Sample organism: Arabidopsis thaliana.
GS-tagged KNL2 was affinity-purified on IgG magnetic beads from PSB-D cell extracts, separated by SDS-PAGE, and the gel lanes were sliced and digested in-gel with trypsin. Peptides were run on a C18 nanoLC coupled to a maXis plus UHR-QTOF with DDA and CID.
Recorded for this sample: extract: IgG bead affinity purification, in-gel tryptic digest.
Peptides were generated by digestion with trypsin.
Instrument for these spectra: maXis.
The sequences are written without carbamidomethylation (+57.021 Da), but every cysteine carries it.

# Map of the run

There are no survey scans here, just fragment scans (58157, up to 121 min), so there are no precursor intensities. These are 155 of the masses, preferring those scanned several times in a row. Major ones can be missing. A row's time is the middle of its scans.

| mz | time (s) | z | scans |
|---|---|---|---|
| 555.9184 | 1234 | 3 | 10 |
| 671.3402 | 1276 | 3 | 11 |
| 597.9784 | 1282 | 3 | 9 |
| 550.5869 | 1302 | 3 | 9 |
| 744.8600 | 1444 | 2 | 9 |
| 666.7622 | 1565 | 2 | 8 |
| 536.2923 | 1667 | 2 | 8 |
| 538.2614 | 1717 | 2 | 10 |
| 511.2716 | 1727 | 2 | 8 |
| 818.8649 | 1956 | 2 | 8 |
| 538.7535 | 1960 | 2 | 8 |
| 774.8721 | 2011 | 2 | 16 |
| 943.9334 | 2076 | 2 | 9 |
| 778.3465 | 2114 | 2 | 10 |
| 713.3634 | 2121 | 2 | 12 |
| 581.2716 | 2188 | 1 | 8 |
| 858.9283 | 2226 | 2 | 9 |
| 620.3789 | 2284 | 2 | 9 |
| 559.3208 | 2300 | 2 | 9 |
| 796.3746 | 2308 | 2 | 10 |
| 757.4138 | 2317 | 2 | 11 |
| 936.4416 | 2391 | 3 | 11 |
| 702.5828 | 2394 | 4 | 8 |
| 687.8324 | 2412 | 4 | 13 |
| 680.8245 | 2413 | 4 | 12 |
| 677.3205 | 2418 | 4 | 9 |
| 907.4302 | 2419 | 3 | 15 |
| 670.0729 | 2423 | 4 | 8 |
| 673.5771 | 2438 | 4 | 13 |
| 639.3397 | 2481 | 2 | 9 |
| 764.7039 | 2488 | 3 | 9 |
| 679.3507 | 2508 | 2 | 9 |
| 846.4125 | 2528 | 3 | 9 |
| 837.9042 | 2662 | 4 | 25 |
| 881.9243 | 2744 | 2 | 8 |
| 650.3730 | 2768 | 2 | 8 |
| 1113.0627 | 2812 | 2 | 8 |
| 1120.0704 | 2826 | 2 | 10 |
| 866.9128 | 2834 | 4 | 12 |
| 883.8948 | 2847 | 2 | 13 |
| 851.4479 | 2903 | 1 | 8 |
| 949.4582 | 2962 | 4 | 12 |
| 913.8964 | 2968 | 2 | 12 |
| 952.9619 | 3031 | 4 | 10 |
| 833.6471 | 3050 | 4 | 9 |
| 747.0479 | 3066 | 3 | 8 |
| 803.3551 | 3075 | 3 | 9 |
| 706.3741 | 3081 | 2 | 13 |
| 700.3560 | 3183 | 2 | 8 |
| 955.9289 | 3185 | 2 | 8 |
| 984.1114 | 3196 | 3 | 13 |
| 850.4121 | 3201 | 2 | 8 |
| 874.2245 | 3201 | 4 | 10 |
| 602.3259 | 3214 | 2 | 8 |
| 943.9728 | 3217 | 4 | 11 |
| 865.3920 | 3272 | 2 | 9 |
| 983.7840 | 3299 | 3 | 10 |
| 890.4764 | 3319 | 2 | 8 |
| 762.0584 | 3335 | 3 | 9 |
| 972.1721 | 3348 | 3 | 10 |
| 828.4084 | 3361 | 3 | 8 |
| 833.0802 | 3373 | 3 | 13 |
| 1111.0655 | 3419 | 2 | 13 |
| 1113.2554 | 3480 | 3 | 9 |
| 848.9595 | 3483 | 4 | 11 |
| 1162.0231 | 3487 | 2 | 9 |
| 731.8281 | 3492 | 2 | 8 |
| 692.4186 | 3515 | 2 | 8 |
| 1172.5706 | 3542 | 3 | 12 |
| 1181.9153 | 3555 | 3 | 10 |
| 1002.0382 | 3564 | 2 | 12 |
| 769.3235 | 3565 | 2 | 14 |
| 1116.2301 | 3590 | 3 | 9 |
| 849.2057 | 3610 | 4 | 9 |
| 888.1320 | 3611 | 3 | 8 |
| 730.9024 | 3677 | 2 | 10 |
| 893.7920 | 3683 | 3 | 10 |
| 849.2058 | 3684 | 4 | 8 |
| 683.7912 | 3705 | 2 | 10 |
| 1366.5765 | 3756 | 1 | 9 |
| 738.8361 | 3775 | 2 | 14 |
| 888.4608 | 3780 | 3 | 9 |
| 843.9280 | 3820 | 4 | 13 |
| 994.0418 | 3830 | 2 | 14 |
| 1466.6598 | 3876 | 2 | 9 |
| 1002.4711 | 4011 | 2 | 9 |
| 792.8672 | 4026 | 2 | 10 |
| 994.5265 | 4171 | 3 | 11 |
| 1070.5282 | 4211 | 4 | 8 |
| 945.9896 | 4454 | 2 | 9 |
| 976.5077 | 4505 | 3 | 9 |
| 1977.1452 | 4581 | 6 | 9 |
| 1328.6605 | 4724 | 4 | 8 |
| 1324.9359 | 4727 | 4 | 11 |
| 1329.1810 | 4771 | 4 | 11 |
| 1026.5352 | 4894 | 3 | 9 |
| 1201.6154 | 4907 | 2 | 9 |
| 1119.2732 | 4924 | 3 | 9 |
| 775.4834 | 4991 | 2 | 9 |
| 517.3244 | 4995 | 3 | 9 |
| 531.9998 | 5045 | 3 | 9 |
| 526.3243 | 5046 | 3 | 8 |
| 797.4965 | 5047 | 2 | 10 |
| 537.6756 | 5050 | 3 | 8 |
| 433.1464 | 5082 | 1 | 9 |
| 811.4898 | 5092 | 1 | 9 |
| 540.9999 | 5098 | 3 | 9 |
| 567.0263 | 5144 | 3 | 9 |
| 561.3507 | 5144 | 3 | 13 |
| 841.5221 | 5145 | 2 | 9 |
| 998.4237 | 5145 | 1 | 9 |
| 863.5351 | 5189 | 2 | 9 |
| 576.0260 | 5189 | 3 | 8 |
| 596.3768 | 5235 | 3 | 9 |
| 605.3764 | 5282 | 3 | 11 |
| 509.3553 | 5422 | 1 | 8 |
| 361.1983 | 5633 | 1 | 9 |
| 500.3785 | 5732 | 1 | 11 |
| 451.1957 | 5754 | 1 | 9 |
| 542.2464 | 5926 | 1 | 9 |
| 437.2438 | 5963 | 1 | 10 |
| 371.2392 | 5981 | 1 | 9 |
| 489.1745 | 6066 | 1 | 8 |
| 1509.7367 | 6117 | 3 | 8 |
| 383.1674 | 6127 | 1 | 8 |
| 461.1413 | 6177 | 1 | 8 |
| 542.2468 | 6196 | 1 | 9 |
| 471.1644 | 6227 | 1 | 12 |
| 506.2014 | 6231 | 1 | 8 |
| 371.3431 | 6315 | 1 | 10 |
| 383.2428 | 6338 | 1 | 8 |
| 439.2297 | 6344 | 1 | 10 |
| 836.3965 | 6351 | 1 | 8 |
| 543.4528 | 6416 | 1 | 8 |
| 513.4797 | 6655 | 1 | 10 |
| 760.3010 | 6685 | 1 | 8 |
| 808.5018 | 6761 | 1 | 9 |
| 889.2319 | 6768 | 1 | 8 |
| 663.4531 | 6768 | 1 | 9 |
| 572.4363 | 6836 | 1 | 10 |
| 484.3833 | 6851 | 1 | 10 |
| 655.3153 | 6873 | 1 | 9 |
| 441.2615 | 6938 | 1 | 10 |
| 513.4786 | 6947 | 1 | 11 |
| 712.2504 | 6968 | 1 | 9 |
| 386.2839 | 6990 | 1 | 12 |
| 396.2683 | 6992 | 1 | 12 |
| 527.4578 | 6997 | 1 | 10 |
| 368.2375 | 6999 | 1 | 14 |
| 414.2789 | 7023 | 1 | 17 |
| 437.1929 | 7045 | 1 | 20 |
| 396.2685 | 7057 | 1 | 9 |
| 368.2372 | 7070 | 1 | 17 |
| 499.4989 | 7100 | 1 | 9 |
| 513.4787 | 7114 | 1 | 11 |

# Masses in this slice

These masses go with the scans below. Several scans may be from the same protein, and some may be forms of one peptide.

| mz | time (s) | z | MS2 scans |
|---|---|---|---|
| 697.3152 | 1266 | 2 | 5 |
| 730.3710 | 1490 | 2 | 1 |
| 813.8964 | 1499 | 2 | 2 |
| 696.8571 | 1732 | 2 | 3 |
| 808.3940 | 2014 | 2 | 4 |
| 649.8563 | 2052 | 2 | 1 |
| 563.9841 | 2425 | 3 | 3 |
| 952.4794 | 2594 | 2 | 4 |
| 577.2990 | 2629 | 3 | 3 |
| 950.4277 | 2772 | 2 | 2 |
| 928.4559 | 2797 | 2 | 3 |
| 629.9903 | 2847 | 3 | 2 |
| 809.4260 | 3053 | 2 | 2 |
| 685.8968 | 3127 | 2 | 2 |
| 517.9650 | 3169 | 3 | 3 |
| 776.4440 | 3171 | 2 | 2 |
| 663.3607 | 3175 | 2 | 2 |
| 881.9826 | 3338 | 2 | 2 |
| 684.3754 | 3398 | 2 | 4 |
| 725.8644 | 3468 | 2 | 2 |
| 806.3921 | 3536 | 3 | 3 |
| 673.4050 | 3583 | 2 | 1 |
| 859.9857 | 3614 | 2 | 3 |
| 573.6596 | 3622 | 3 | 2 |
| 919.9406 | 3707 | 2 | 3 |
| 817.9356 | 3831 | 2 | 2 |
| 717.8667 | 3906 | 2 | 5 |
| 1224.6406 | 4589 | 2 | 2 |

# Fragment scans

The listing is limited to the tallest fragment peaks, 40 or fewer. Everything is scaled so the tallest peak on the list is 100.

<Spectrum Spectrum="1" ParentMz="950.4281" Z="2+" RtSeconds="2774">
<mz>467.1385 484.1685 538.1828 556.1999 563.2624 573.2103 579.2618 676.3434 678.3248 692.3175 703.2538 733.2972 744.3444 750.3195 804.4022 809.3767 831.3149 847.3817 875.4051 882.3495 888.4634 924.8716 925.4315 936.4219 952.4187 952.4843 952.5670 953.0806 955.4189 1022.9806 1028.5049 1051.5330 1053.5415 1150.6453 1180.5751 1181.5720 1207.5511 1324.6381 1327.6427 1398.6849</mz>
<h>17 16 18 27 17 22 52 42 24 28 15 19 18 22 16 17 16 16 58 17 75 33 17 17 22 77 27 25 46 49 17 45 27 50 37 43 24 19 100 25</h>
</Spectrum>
Top candidate: ENEEAFEYPLVSSEEK [0.90]
Peaks accounted for:
579.2618	y5
678.3248	y6
888.4634	y8
1051.5330	y9
1180.5751	y10
1327.6427	y11
1398.6849	y12
573.2103	b5
484.1685	b4-H2O
703.2538	b6-NH3
831.3149	b7-H2O
1181.5720	y10 iso1

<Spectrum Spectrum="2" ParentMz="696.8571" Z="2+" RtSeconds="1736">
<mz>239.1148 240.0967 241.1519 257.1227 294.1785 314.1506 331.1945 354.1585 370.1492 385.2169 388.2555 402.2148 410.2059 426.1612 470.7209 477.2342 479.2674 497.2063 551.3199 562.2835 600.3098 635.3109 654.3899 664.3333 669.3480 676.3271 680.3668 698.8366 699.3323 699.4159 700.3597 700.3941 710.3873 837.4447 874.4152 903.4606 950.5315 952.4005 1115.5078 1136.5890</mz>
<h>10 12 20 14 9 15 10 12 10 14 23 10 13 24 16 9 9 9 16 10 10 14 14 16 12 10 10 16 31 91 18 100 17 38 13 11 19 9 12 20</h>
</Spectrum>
Top candidate: QQGEIQSAYQIK [0.99]
Peaks accounted for:
388.2555	y3
551.3199	y4
837.4447	y7
950.5315	y8
1136.5890	y10
257.1227	b2
314.1506	b3
239.1148	b2-H2O
240.0967	b2-NH3
426.1612	b4-NH3
1115.5078	b10-H2O

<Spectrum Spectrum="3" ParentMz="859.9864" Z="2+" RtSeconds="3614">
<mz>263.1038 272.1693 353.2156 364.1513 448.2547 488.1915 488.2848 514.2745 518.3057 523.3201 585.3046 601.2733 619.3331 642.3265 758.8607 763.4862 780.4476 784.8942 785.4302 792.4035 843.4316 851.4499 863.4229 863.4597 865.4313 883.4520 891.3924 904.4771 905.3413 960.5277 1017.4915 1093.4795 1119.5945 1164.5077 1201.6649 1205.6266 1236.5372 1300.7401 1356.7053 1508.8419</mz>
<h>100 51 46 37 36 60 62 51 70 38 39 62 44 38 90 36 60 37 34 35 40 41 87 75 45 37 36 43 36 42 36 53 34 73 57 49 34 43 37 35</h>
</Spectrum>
Top candidate: IPAHVLQVIEEELTK [0.90]
Peaks accounted for:
619.3331	y5
960.5277	y8
1201.6649	y10
1300.7401	y11
1508.8419	y13
518.3057	b5

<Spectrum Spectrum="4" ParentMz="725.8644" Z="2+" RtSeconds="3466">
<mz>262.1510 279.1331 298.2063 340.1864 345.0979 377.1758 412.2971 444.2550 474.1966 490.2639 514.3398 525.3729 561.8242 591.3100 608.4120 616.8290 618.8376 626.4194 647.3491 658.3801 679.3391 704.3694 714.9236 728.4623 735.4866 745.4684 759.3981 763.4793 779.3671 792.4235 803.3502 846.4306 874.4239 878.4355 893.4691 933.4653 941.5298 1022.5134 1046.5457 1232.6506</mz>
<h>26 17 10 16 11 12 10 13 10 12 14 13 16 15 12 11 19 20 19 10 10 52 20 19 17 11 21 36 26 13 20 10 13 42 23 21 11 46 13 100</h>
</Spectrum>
Top candidate: AM[Oxidation]PIETLVEEFR [0.90]
Peaks accounted for:
679.3391	y5
792.4235	y6
893.4691	y7
1022.5134	y8
1232.6506	y10
616.8290	y10++
340.1864	internal-PIE

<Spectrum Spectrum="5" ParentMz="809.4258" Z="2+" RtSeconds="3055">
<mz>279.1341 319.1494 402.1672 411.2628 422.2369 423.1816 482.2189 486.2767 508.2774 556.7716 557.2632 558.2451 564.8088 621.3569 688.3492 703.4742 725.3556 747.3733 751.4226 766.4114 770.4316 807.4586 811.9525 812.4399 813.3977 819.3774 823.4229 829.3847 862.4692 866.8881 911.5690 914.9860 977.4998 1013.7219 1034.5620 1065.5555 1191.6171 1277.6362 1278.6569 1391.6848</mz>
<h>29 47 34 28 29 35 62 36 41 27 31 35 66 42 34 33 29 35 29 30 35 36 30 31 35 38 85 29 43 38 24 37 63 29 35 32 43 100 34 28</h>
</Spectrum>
Top candidate: LLNPDLEGSGSLFAGK [0.90]
Peaks accounted for:
422.2369	y4
766.4114	y8
823.4229	y9
1065.5555	y11
1277.6362	y13
1391.6848	y14

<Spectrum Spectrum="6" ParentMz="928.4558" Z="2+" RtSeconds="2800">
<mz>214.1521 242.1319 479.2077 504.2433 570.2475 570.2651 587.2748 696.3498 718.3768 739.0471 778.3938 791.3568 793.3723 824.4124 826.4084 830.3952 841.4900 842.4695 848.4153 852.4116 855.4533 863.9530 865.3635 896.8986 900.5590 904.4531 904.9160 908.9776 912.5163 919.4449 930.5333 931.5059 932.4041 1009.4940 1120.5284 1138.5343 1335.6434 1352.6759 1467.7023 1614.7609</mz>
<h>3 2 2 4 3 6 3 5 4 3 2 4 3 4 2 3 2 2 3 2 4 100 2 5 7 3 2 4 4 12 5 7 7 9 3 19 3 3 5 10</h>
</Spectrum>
Top candidate: QIFDTLEGQQAEYSVK [0.99]
Peaks accounted for:
696.3498	y6
824.4124	y7
1009.4940	y9
1138.5343	y10
1352.6759	y12
1467.7023	y13
1614.7609	y14
504.2433	b4
718.3768	b6
1120.5284	y10-H2O
1335.6434	y12-NH3
587.2748	b5-H2O
830.3952	b7-NH3
214.1521	a2
919.4449	parent-H2O++

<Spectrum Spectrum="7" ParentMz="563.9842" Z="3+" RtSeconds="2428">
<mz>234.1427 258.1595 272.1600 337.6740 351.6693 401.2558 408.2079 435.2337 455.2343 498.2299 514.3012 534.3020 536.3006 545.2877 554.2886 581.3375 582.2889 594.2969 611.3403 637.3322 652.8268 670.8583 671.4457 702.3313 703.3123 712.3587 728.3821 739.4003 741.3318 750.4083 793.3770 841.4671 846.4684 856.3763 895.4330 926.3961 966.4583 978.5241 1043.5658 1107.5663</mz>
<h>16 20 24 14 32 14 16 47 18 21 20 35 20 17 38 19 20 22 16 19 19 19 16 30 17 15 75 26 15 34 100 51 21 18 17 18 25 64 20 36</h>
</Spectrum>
Top candidate: VISALVEHLGHVPYR [0.99]
Peaks accounted for:
435.2337	y3
534.3020	y4
728.3821	y6
841.4671	y7
978.5241	y8
1107.5663	y9
554.2886	y9++
739.4003	y13++
272.1600	internal-ISA

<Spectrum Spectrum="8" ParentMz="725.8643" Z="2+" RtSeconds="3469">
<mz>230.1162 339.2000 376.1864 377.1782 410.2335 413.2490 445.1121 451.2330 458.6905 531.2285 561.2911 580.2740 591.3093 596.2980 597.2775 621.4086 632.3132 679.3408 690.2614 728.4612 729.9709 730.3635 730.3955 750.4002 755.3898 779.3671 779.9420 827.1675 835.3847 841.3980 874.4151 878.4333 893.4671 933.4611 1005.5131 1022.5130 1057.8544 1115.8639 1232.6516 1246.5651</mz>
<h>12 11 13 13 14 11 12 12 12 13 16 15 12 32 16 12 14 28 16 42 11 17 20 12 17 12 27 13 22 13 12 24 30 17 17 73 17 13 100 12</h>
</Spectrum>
Same precursor as scan 4 and at about the same time. Shared peaks include scan 4's y5, y7, y8 and y10.
Top candidate: AM[Oxidation]PIETLVEEFR [0.99]
Peaks accounted for:
451.2330	y3
580.2740	y4
679.3408	y5
893.4671	y7
1022.5130	y8
1232.6516	y10

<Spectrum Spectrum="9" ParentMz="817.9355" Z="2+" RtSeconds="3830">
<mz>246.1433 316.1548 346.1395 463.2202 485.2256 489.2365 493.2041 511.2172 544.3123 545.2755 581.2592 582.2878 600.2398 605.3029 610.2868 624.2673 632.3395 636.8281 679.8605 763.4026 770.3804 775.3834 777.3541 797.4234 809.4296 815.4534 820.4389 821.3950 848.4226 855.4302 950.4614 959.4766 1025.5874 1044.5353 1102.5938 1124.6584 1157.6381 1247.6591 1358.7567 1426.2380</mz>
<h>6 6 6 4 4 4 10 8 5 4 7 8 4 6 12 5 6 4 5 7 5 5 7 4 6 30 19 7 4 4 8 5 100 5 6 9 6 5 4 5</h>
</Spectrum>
Top candidate: FESFVPIPDTLLEK [0.90]
Peaks accounted for:
815.4534	y7
1025.5874	y9
1124.6584	y10
1358.7567	y12
511.2172	b4
610.2868	b5
346.1395	b3-H2O
493.2041	b4-H2O
582.2878	a5
809.4296	parent-NH3++
463.2202	internal-ESFV

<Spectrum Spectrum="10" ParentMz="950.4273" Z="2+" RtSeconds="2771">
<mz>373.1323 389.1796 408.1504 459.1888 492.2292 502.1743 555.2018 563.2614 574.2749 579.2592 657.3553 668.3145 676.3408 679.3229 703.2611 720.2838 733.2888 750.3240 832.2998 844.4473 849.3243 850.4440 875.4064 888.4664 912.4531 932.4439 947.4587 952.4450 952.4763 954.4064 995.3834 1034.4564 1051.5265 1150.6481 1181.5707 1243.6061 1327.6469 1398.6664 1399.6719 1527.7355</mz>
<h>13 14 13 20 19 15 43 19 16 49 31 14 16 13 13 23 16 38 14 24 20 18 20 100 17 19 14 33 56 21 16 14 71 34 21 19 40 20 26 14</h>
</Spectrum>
Same precursor as scan 1 and at about the same time. The peaks in common include scan 1's y5, y8, y9, y11 and y12.
Top candidate: ENEEAFEYPLVSSEEK [0.99]
Peaks accounted for:
492.2292	y4
579.2592	y5
888.4664	y8
1051.5265	y9
1327.6469	y11
1398.6664	y12
1527.7355	y13
373.1323	b3
502.1743	b4
720.2838	b6
849.3243	b7
555.2018	b5-H2O
703.2611	b6-NH3
832.2998	b7-NH3
1399.6719	y12 iso1

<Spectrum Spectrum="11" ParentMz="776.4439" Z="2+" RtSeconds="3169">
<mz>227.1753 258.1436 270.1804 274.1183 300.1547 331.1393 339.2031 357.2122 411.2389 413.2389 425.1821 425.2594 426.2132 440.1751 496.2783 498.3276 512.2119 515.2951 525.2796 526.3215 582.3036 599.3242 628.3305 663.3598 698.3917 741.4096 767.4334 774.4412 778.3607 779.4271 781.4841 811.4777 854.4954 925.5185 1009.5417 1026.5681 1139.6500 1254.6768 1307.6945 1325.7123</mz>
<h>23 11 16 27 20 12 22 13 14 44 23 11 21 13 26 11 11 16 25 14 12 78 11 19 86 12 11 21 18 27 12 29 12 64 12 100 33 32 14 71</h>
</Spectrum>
Top candidate: LIADLTNLVSSHIR [0.99]
Peaks accounted for:
425.2594	y3
599.3242	y5
698.3917	y6
811.4777	y7
925.5185	y8
1026.5681	y9
1139.6500	y10
1254.6768	y11
1325.7123	y12
663.3598	y12++
227.1753	b2
413.2389	b4
526.3215	b5
741.4096	b7
854.4954	b8
582.3036	y5-NH3
1009.5417	y9-NH3
1307.6945	y12-H2O
498.3276	a5
767.4334	parent-H2O++
300.1547	internal-IAD

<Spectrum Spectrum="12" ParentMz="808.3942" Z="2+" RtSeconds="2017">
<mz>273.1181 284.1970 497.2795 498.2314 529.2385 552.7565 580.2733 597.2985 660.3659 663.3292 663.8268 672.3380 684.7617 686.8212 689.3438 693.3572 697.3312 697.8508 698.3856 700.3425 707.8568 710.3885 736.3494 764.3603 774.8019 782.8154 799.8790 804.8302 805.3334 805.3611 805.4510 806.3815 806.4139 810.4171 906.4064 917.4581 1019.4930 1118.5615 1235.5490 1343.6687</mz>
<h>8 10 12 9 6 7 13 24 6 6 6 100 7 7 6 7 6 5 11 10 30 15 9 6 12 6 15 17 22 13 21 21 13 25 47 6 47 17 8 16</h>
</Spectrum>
Top candidate: SNAPQVLTCNDLQR [0.90]
Peaks accounted for:
805.3611	y6
906.4064	y7
1019.4930	y8
1118.5615	y9
1343.6687	y11
672.3380	y11++
707.8568	y12++
273.1181	b3
498.2314	b5
597.2985	b6
710.3885	b7
663.3292	y11-H2O++
663.8268	y11-NH3++
580.2733	b6-NH3
693.3572	b7-NH3
799.8790	parent-NH3++

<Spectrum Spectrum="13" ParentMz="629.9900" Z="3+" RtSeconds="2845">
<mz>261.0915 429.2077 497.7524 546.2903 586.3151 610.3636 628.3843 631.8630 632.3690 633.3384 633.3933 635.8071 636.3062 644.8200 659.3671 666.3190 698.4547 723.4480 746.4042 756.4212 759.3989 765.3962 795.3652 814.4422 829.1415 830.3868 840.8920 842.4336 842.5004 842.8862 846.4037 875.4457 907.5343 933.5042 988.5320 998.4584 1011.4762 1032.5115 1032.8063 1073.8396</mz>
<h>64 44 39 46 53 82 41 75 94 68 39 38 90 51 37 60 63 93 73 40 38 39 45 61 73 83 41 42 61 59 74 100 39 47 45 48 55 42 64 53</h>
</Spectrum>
Top candidate: MELLLQQSVGHAESAFK [0.90]
Peaks accounted for:
846.4037	y8
1032.5115	y10
644.8200	y12++
814.4422	y15++
586.3151	y16+++
261.0915	b2
635.8071	y12-H2O++
636.3062	y12-NH3++

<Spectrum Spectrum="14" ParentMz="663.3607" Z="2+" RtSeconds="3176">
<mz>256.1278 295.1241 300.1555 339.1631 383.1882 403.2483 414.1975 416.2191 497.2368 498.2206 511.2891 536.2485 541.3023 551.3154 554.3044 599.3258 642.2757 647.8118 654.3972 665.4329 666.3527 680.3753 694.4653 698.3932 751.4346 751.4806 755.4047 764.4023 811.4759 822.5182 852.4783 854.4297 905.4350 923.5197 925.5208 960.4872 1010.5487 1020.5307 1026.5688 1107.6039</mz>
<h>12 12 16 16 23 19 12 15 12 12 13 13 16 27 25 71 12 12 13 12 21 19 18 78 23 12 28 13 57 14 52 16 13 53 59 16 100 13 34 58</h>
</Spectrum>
Compared with scan 11, the neutral mass is about 226.17 Da lighter. The peaks in common include scan 11's y5, y6, y7, y8 and y9. Shifted by that mass: that scan's b5 to 300.1555 (b3 here).
Top candidate: ADLTNLVSSHIR [0.90]
Peaks accounted for:
599.3258	y5
698.3932	y6
811.4759	y7
925.5208	y8
1026.5688	y9
300.1555	b3
383.1882	b4-H2O
497.2368	b5-H2O
498.2206	b5-NH3

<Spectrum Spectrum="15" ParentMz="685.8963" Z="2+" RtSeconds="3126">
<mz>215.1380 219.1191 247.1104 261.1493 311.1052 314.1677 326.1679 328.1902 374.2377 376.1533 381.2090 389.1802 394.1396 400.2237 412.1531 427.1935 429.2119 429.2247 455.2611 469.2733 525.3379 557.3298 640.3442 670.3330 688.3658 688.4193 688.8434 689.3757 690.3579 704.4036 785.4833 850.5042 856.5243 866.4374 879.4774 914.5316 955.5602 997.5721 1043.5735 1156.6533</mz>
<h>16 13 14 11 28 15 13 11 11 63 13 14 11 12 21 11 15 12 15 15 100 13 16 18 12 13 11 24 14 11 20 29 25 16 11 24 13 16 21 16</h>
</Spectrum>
Top candidate: TLLEENLAILNK [0.90]
Peaks accounted for:
374.2377	y3
785.4833	y7
914.5316	y8
1043.5735	y9
1156.6533	y10
215.1380	b2

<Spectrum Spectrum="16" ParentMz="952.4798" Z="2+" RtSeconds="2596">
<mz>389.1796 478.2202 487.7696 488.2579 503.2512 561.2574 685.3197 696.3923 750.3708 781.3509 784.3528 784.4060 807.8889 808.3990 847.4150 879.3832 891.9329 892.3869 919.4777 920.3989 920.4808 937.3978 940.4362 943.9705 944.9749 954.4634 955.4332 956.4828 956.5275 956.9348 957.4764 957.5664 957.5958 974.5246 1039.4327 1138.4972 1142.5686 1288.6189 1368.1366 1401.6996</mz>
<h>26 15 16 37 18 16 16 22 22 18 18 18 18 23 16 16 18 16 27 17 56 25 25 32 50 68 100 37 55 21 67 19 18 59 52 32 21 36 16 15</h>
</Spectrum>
Top candidate: M[Oxidation]ELLLQQSVGHAESAFK [0.60]; else none of these [0.40]
Peaks accounted for:
1288.6189	y12
1401.6996	y13
503.2512	b4
1142.5686	y11-H2O
920.4808	parent-CH4SO++
943.9705	parent-NH3++

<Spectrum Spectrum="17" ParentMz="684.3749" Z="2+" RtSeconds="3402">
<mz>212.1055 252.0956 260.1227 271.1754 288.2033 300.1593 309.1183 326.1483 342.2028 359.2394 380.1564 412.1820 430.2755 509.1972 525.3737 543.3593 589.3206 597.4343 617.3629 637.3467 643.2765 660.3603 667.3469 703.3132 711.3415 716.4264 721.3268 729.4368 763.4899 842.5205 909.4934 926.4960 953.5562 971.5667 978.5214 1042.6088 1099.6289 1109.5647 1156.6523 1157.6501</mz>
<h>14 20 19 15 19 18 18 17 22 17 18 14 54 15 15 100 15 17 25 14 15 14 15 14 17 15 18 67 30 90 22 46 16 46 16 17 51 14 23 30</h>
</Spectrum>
Top candidate: NPGGAELWLAAIR [0.99]
Peaks accounted for:
288.2033	y2
359.2394	y3
430.2755	y4
543.3593	y5
729.4368	y6
842.5205	y7
971.5667	y8
1042.6088	y9
1099.6289	y10
1156.6523	y11
212.1055	b2
326.1483	b4
271.1754	y2-NH3
953.5562	y8-H2O
252.0956	b3-NH3
309.1183	b4-NH3
380.1564	b5-NH3
509.1972	b6-NH3
412.1820	internal-PGGAE
1157.6501	y11 iso1

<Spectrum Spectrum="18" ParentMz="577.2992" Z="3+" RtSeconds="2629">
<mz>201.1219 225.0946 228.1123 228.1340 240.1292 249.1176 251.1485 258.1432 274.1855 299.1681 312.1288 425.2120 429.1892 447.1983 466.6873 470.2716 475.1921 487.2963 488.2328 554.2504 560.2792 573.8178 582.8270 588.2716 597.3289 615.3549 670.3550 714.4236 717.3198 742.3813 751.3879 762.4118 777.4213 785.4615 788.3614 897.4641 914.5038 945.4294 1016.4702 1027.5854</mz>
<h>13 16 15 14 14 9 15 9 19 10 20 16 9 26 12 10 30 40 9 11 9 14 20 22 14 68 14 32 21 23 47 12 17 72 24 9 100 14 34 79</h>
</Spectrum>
Top candidate: DLYSSHLEAVQNVVR [0.99]
Peaks accounted for:
274.1855	y2
487.2963	y4
615.3549	y5
714.4236	y6
785.4615	y7
914.5038	y8
1027.5854	y9
582.8270	y10++
751.3879	y13++
945.4294	b8
1016.4702	b9
470.2716	y4-NH3
573.8178	y10-H2O++
742.3813	y13-H2O++
201.1219	a2
228.1340	internal-VQ
251.1485	internal-HL
299.1681	internal-AVQ
312.1288	internal-SSH
425.2120	internal-SSHL
475.1921	internal-YSSH

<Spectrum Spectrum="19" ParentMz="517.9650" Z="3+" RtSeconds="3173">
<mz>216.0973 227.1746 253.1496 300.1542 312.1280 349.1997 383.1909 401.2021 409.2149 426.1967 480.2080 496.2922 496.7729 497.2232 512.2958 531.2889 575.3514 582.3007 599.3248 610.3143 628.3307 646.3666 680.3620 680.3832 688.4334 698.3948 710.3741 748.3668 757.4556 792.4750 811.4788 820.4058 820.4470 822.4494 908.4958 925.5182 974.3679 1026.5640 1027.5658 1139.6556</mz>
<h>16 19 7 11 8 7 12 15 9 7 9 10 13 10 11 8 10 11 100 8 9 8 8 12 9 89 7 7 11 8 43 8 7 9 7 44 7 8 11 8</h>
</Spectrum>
The same neutral mass as scan 11, at another charge and at about the same time. Shared peaks include that scan's b2, y5, y6, y7, y8, y9 and y10.
Top candidate: LIADLTNLVSSHIR [0.99]
Peaks accounted for:
512.2958	y4
599.3248	y5
698.3948	y6
811.4788	y7
925.5182	y8
1026.5640	y9
1139.6556	y10
227.1746	b2
582.3007	y5-NH3
680.3832	y6-H2O
908.4958	y8-NH3
216.0973	internal-TN
300.1542	internal-IAD
312.1280	internal-SSH
401.2021	internal-ADLT

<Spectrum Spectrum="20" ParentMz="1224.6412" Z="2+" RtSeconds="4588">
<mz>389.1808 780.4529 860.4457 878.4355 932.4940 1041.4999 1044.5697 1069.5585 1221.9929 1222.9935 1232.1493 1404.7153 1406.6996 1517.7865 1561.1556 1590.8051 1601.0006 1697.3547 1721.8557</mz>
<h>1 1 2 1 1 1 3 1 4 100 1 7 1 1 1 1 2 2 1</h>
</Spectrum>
Top candidate: AILQEAYAAIPNSEEIWLAAFK [0.60]; else none of these [0.40]
Peaks accounted for:
1404.7153	y12
1517.7865	y13
860.4457	b8
1044.5697	b10

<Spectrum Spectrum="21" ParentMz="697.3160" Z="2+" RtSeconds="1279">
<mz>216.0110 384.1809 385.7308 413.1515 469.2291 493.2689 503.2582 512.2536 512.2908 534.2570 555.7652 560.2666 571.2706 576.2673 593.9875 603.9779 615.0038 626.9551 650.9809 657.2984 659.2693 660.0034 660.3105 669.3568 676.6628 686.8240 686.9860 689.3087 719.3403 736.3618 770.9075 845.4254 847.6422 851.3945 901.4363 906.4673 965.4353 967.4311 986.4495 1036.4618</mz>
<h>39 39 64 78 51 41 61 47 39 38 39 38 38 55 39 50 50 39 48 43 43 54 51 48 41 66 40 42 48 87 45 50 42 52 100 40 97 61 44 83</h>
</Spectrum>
Top candidate: LDEANDNTAM[Oxidation]VGK [0.90]
Peaks accounted for:
736.3618	y7
851.3945	y8
965.4353	y9
1036.4618	y10
719.3403	y7-NH3
901.4363	y9-CH4SO

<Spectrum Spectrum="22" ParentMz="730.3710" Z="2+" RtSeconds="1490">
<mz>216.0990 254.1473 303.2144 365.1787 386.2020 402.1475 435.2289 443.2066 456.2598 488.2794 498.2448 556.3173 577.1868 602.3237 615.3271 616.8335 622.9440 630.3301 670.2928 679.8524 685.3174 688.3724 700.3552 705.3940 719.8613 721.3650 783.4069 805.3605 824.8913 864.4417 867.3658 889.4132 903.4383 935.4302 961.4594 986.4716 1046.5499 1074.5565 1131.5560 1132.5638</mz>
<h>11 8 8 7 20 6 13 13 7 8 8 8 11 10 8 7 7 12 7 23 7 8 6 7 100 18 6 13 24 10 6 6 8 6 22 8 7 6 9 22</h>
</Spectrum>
Top candidate: NTIGIGVEEEDRK [0.99]
Peaks accounted for:
303.2144	y2
805.3605	y6
961.4594	y8
1074.5565	y9
1131.5560	y10
216.0990	b2
386.2020	b4
556.3173	b6
721.3650	parent-H2O++

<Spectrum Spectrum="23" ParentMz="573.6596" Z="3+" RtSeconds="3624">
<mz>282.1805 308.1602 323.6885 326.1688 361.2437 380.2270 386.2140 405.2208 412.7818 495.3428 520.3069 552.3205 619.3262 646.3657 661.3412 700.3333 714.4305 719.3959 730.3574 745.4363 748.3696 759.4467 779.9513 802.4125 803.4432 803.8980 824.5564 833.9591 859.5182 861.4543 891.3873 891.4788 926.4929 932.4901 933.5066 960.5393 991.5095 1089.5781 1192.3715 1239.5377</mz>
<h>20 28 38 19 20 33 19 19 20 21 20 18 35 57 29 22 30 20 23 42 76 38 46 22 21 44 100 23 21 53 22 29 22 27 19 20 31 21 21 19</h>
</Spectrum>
Top candidate: IPAHVLQVIEEELTK [0.80]; else IPAHVQLVIEEELTK [0.15]
The order of two neighbouring residues is in doubt.
Fragments explained for the first candidate:
361.2437	y3
619.3262	y5
748.3696	y6
861.4543	y7
719.3959	y12++
803.4432	y14++
282.1805	b3
759.4467	b7
380.2270	b7++
730.3574	y6-H2O
405.2208	internal-PAHV
646.3657	internal-PAHVLQ

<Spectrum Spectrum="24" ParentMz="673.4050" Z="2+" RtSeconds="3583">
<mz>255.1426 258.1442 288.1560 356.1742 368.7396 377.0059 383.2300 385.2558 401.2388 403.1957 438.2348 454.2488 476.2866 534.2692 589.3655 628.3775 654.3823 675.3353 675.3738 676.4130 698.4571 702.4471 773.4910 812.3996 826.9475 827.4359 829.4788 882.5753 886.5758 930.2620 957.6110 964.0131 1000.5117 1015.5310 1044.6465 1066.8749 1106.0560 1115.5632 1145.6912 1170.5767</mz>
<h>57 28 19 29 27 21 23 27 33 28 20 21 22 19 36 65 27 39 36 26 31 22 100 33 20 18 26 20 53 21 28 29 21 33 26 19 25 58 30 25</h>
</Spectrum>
Top candidate: VTTSALALLLSTR [0.99]
Peaks accounted for:
476.2866	y4
589.3655	y5
702.4471	y6
773.4910	y7
886.5758	y8
957.6110	y9
1044.6465	y10
1145.6912	y11

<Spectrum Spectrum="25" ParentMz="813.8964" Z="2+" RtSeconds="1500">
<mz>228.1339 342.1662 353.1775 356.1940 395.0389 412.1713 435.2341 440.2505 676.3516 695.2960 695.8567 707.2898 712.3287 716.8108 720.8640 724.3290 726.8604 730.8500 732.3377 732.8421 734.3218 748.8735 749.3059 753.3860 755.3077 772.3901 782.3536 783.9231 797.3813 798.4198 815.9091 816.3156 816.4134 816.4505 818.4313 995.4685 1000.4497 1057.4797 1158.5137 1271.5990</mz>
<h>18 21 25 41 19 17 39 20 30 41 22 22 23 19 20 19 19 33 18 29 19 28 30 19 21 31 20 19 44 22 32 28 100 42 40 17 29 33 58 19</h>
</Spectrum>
Top candidate: VQQITGATNTM[Oxidation]QYR [0.90]
Peaks accounted for:
1000.4497	y8
1057.4797	y9
1158.5137	y10
1271.5990	y11
228.1339	b2
356.1940	b3

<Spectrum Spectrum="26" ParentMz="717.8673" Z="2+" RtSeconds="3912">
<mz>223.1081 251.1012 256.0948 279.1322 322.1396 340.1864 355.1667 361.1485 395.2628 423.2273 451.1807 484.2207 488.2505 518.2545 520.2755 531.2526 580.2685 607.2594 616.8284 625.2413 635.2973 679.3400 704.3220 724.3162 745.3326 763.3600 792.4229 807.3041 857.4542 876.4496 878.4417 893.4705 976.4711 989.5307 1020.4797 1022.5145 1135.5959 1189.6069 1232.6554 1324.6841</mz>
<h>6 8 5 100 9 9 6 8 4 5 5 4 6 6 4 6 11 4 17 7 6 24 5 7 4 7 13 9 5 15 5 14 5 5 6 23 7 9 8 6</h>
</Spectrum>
Against scan 8, the neutral mass is about 15.99 Da lighter. The peaks in common include that scan's y4, y5, y7, y8 and y10.
Top candidate: AMPIETLVEEFR [0.99]
Peaks accounted for:
580.2685	y4
679.3400	y5
792.4229	y6
893.4705	y7
1022.5145	y8
1135.5959	y9
1232.6554	y10
616.8284	y10++
876.4496	y7-NH3
340.1864	internal-PIE

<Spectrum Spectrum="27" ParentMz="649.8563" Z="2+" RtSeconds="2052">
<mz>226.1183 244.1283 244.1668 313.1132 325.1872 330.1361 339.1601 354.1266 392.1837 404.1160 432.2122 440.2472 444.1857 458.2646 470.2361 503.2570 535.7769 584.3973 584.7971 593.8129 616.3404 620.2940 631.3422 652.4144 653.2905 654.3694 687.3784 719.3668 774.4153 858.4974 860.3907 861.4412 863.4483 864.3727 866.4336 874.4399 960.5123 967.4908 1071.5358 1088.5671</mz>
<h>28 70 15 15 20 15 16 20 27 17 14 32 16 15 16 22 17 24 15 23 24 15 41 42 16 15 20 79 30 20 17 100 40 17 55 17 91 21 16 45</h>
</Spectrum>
Top candidate: IPQVSSALEAQR [0.99]
Peaks accounted for:
503.2570	y4
616.3404	y5
687.3784	y6
774.4153	y7
861.4412	y8
960.5123	y9
1088.5671	y10
1071.5358	y10-NH3
584.7971	y11-NH3++
325.1872	internal-PQV

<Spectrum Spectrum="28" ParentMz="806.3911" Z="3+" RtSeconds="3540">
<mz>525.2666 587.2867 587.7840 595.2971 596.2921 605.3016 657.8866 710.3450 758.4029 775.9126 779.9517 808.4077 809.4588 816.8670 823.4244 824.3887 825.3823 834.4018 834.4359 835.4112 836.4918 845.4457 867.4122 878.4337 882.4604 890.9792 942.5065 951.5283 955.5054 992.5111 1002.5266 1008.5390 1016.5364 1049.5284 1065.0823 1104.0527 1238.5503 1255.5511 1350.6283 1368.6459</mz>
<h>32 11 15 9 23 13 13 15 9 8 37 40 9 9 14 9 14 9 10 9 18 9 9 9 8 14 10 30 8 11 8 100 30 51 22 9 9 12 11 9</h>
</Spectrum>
Top candidate: LHTLSADEWDSIPEIGDYSLR [0.90]
Peaks accounted for:
710.3450	y6
823.4244	y7
1049.5284	y9
525.2666	y9++
867.4122	b8
1255.5511	b11
1368.6459	b12
1350.6283	b12-H2O

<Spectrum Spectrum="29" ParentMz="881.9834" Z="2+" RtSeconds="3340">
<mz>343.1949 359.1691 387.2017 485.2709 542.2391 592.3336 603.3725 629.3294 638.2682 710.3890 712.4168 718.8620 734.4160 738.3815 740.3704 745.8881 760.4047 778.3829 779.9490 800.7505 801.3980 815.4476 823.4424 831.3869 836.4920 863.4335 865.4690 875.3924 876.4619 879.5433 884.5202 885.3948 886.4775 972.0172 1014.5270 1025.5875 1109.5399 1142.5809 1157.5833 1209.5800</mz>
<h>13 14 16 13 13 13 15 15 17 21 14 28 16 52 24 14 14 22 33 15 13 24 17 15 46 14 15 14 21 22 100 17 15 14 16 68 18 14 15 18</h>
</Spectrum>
Against scan 9, the neutral mass is about 128.10 Da heavier. The peaks in common include that scan's y7 and y9. Shifted by that mass: scan 9's b5 to 738.3815 (b6 here).
Top candidate: KFESFVPIPDTLLEK [0.60]; else none of these [0.40]
Peaks accounted for:
603.3725	y5
815.4476	y7
1025.5875	y9
738.3815	b6
387.2017	b3-H2O
1142.5809	b10-H2O
710.3890	a6

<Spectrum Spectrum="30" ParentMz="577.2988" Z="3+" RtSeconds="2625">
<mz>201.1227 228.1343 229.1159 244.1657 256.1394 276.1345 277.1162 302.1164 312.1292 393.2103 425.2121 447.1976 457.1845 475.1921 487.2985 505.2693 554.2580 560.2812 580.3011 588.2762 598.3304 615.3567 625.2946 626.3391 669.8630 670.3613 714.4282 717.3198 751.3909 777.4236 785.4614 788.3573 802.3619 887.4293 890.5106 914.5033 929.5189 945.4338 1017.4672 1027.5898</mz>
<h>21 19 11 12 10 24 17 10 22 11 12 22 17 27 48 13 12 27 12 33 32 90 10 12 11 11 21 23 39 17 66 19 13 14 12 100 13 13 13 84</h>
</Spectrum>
The same precursor as scan 18 and at about the same time. Shared peaks include that scan's b8, y4, y5, y6, y7, y8, y9 and y13++.
Top candidate: DLYSSHLEAVQNVVR [0.99]
Peaks accounted for:
487.2985	y4
615.3567	y5
714.4282	y6
785.4614	y7
914.5033	y8
1027.5898	y9
626.3391	y11++
669.8630	y12++
751.3909	y13++
229.1159	b2
945.4338	b8
598.3304	y5-NH3
201.1227	a2
228.1343	internal-VQ
312.1292	internal-SSH
425.2121	internal-SSHL
475.1921	internal-YSSH
670.3613	y12++ iso1

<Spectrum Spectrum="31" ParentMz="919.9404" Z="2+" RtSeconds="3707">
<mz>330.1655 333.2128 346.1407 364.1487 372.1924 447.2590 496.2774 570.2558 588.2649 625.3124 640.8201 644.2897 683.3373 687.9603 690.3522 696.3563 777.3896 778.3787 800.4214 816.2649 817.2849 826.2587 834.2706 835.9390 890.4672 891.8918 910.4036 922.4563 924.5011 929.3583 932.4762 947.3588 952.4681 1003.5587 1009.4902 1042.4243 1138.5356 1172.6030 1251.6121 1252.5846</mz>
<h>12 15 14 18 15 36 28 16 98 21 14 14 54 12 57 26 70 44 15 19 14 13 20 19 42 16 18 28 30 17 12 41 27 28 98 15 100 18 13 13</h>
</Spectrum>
Relative to scan 6, the neutral mass is about 17.03 Da lighter. Shared peaks include scan 6's y6, y9 and y10.
Top candidate: [Gln->pyro-Glu]-QIFDTLEGQQAEYSVK [0.99]
Peaks accounted for:
333.2128	y3
496.2774	y4
625.3124	y5
696.3563	y6
952.4681	y8
1009.4902	y9
1138.5356	y10
1251.6121	y11
372.1924	b3
588.2649	b5
570.2558	b5-H2O
683.3373	b6-H2O
330.1655	internal-DTL
346.1407	internal-FDT-H2O
364.1487	internal-FDT

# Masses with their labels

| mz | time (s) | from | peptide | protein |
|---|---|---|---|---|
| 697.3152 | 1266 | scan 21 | LDEANDNTAM[Oxidation]VGK | STA1 |
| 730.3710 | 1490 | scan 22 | NTIGIGVEEEDRK | STA1 |
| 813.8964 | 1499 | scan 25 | VQQITGATNTM[Oxidation]QYR | Uncharacterized protein (A0A654FD35) |
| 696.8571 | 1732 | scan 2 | QQGEIQSAYQIK | ARM repeat superfamily protein (F4IE40) |
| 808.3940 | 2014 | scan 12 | SNAPQVLTCNDLQR | KIN5C |
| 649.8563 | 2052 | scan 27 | IPQVSSALEAQR | ATFANCD2 |
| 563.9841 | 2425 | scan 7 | VISALVEHLGHVPYR | KIN5C |
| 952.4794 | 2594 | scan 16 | M[Oxidation]ELLLQQSVGHAESAFK (uncertain) | KIN5C, if the peptide is right |
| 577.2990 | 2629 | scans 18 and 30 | DLYSSHLEAVQNVVR | KIN5C |
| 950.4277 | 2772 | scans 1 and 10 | ENEEAFEYPLVSSEEK | ARM repeat superfamily protein (F4IE40) |
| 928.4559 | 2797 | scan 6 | QIFDTLEGQQAEYSVK | KIN5C |
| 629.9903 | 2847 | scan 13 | MELLLQQSVGHAESAFK | KIN5C |
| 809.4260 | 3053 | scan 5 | LLNPDLEGSGSLFAGK | ARM repeat superfamily protein (F4IE40) |
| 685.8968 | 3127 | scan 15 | TLLEENLAILNK | ATFANCD2 |
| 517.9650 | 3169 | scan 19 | LIADLTNLVSSHIR | KIN5C |
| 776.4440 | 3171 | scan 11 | LIADLTNLVSSHIR | KIN5C |
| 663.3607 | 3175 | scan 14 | ADLTNLVSSHIR | KIN5C |
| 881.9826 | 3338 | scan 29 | KFESFVPIPDTLLEK (uncertain) | STA1, if the peptide is right |
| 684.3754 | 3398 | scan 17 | NPGGAELWLAAIR | STA1 |
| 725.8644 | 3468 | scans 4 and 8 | AM[Oxidation]PIETLVEEFR | KIN5C |
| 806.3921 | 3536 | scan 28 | LHTLSADEWDSIPEIGDYSLR | STA1 |
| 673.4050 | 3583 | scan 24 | VTTSALALLLSTR | ARM repeat superfamily protein (F4IE40) |
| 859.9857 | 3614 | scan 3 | IPAHVLQVIEEELTK | LON1 |
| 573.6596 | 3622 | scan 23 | IPAHVLQVIEEELTK (uncertain) | LON1, if the peptide is right |
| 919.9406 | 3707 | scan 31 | [Gln->pyro-Glu]-QIFDTLEGQQAEYSVK | KIN5C |
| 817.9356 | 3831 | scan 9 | FESFVPIPDTLLEK | STA1 |
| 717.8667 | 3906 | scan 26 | AMPIETLVEEFR | KIN5C |
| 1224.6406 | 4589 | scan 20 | AILQEAYAAIPNSEEIWLAAFK (uncertain) | STA1, if the peptide is right |

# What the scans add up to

- Scans 1, 2, 5, 10 and 24: 4 peptides of ARM repeat superfamily protein (At1g26170, F4IE40). These scans cover residues 76-91, 733-748 and 832-856 of its 1022 residues.
- Scans 4, 6, 7, 8, 11, 12, 13, 14, 18, 19, 26, 30 and 31: 8 peptides of Kinesin-like protein KIN-5C (KIN5C, P82266). These scans cover residues 29-42, 136-151, 298-312, 597-611, 736-749, 816-832 and 971-982 of its 1009 residues. Scan 16 may belong here too.
- Scans 9, 17, 21, 22 and 28: 5 peptides of Protein STABILIZED1 (STA1, Q9ZT71). These scans cover residues 246-266, 272-285, 558-570, 613-625 and 858-870 of its 1029 residues. Scans 20 and 29 may belong here too.
- Scans 15 and 27: 2 peptides of Fanconi anemia group D2 protein (ATFANCD2, F4JIJ1). These scans cover residues 918-929 and 1304-1315 of its 1484 residues.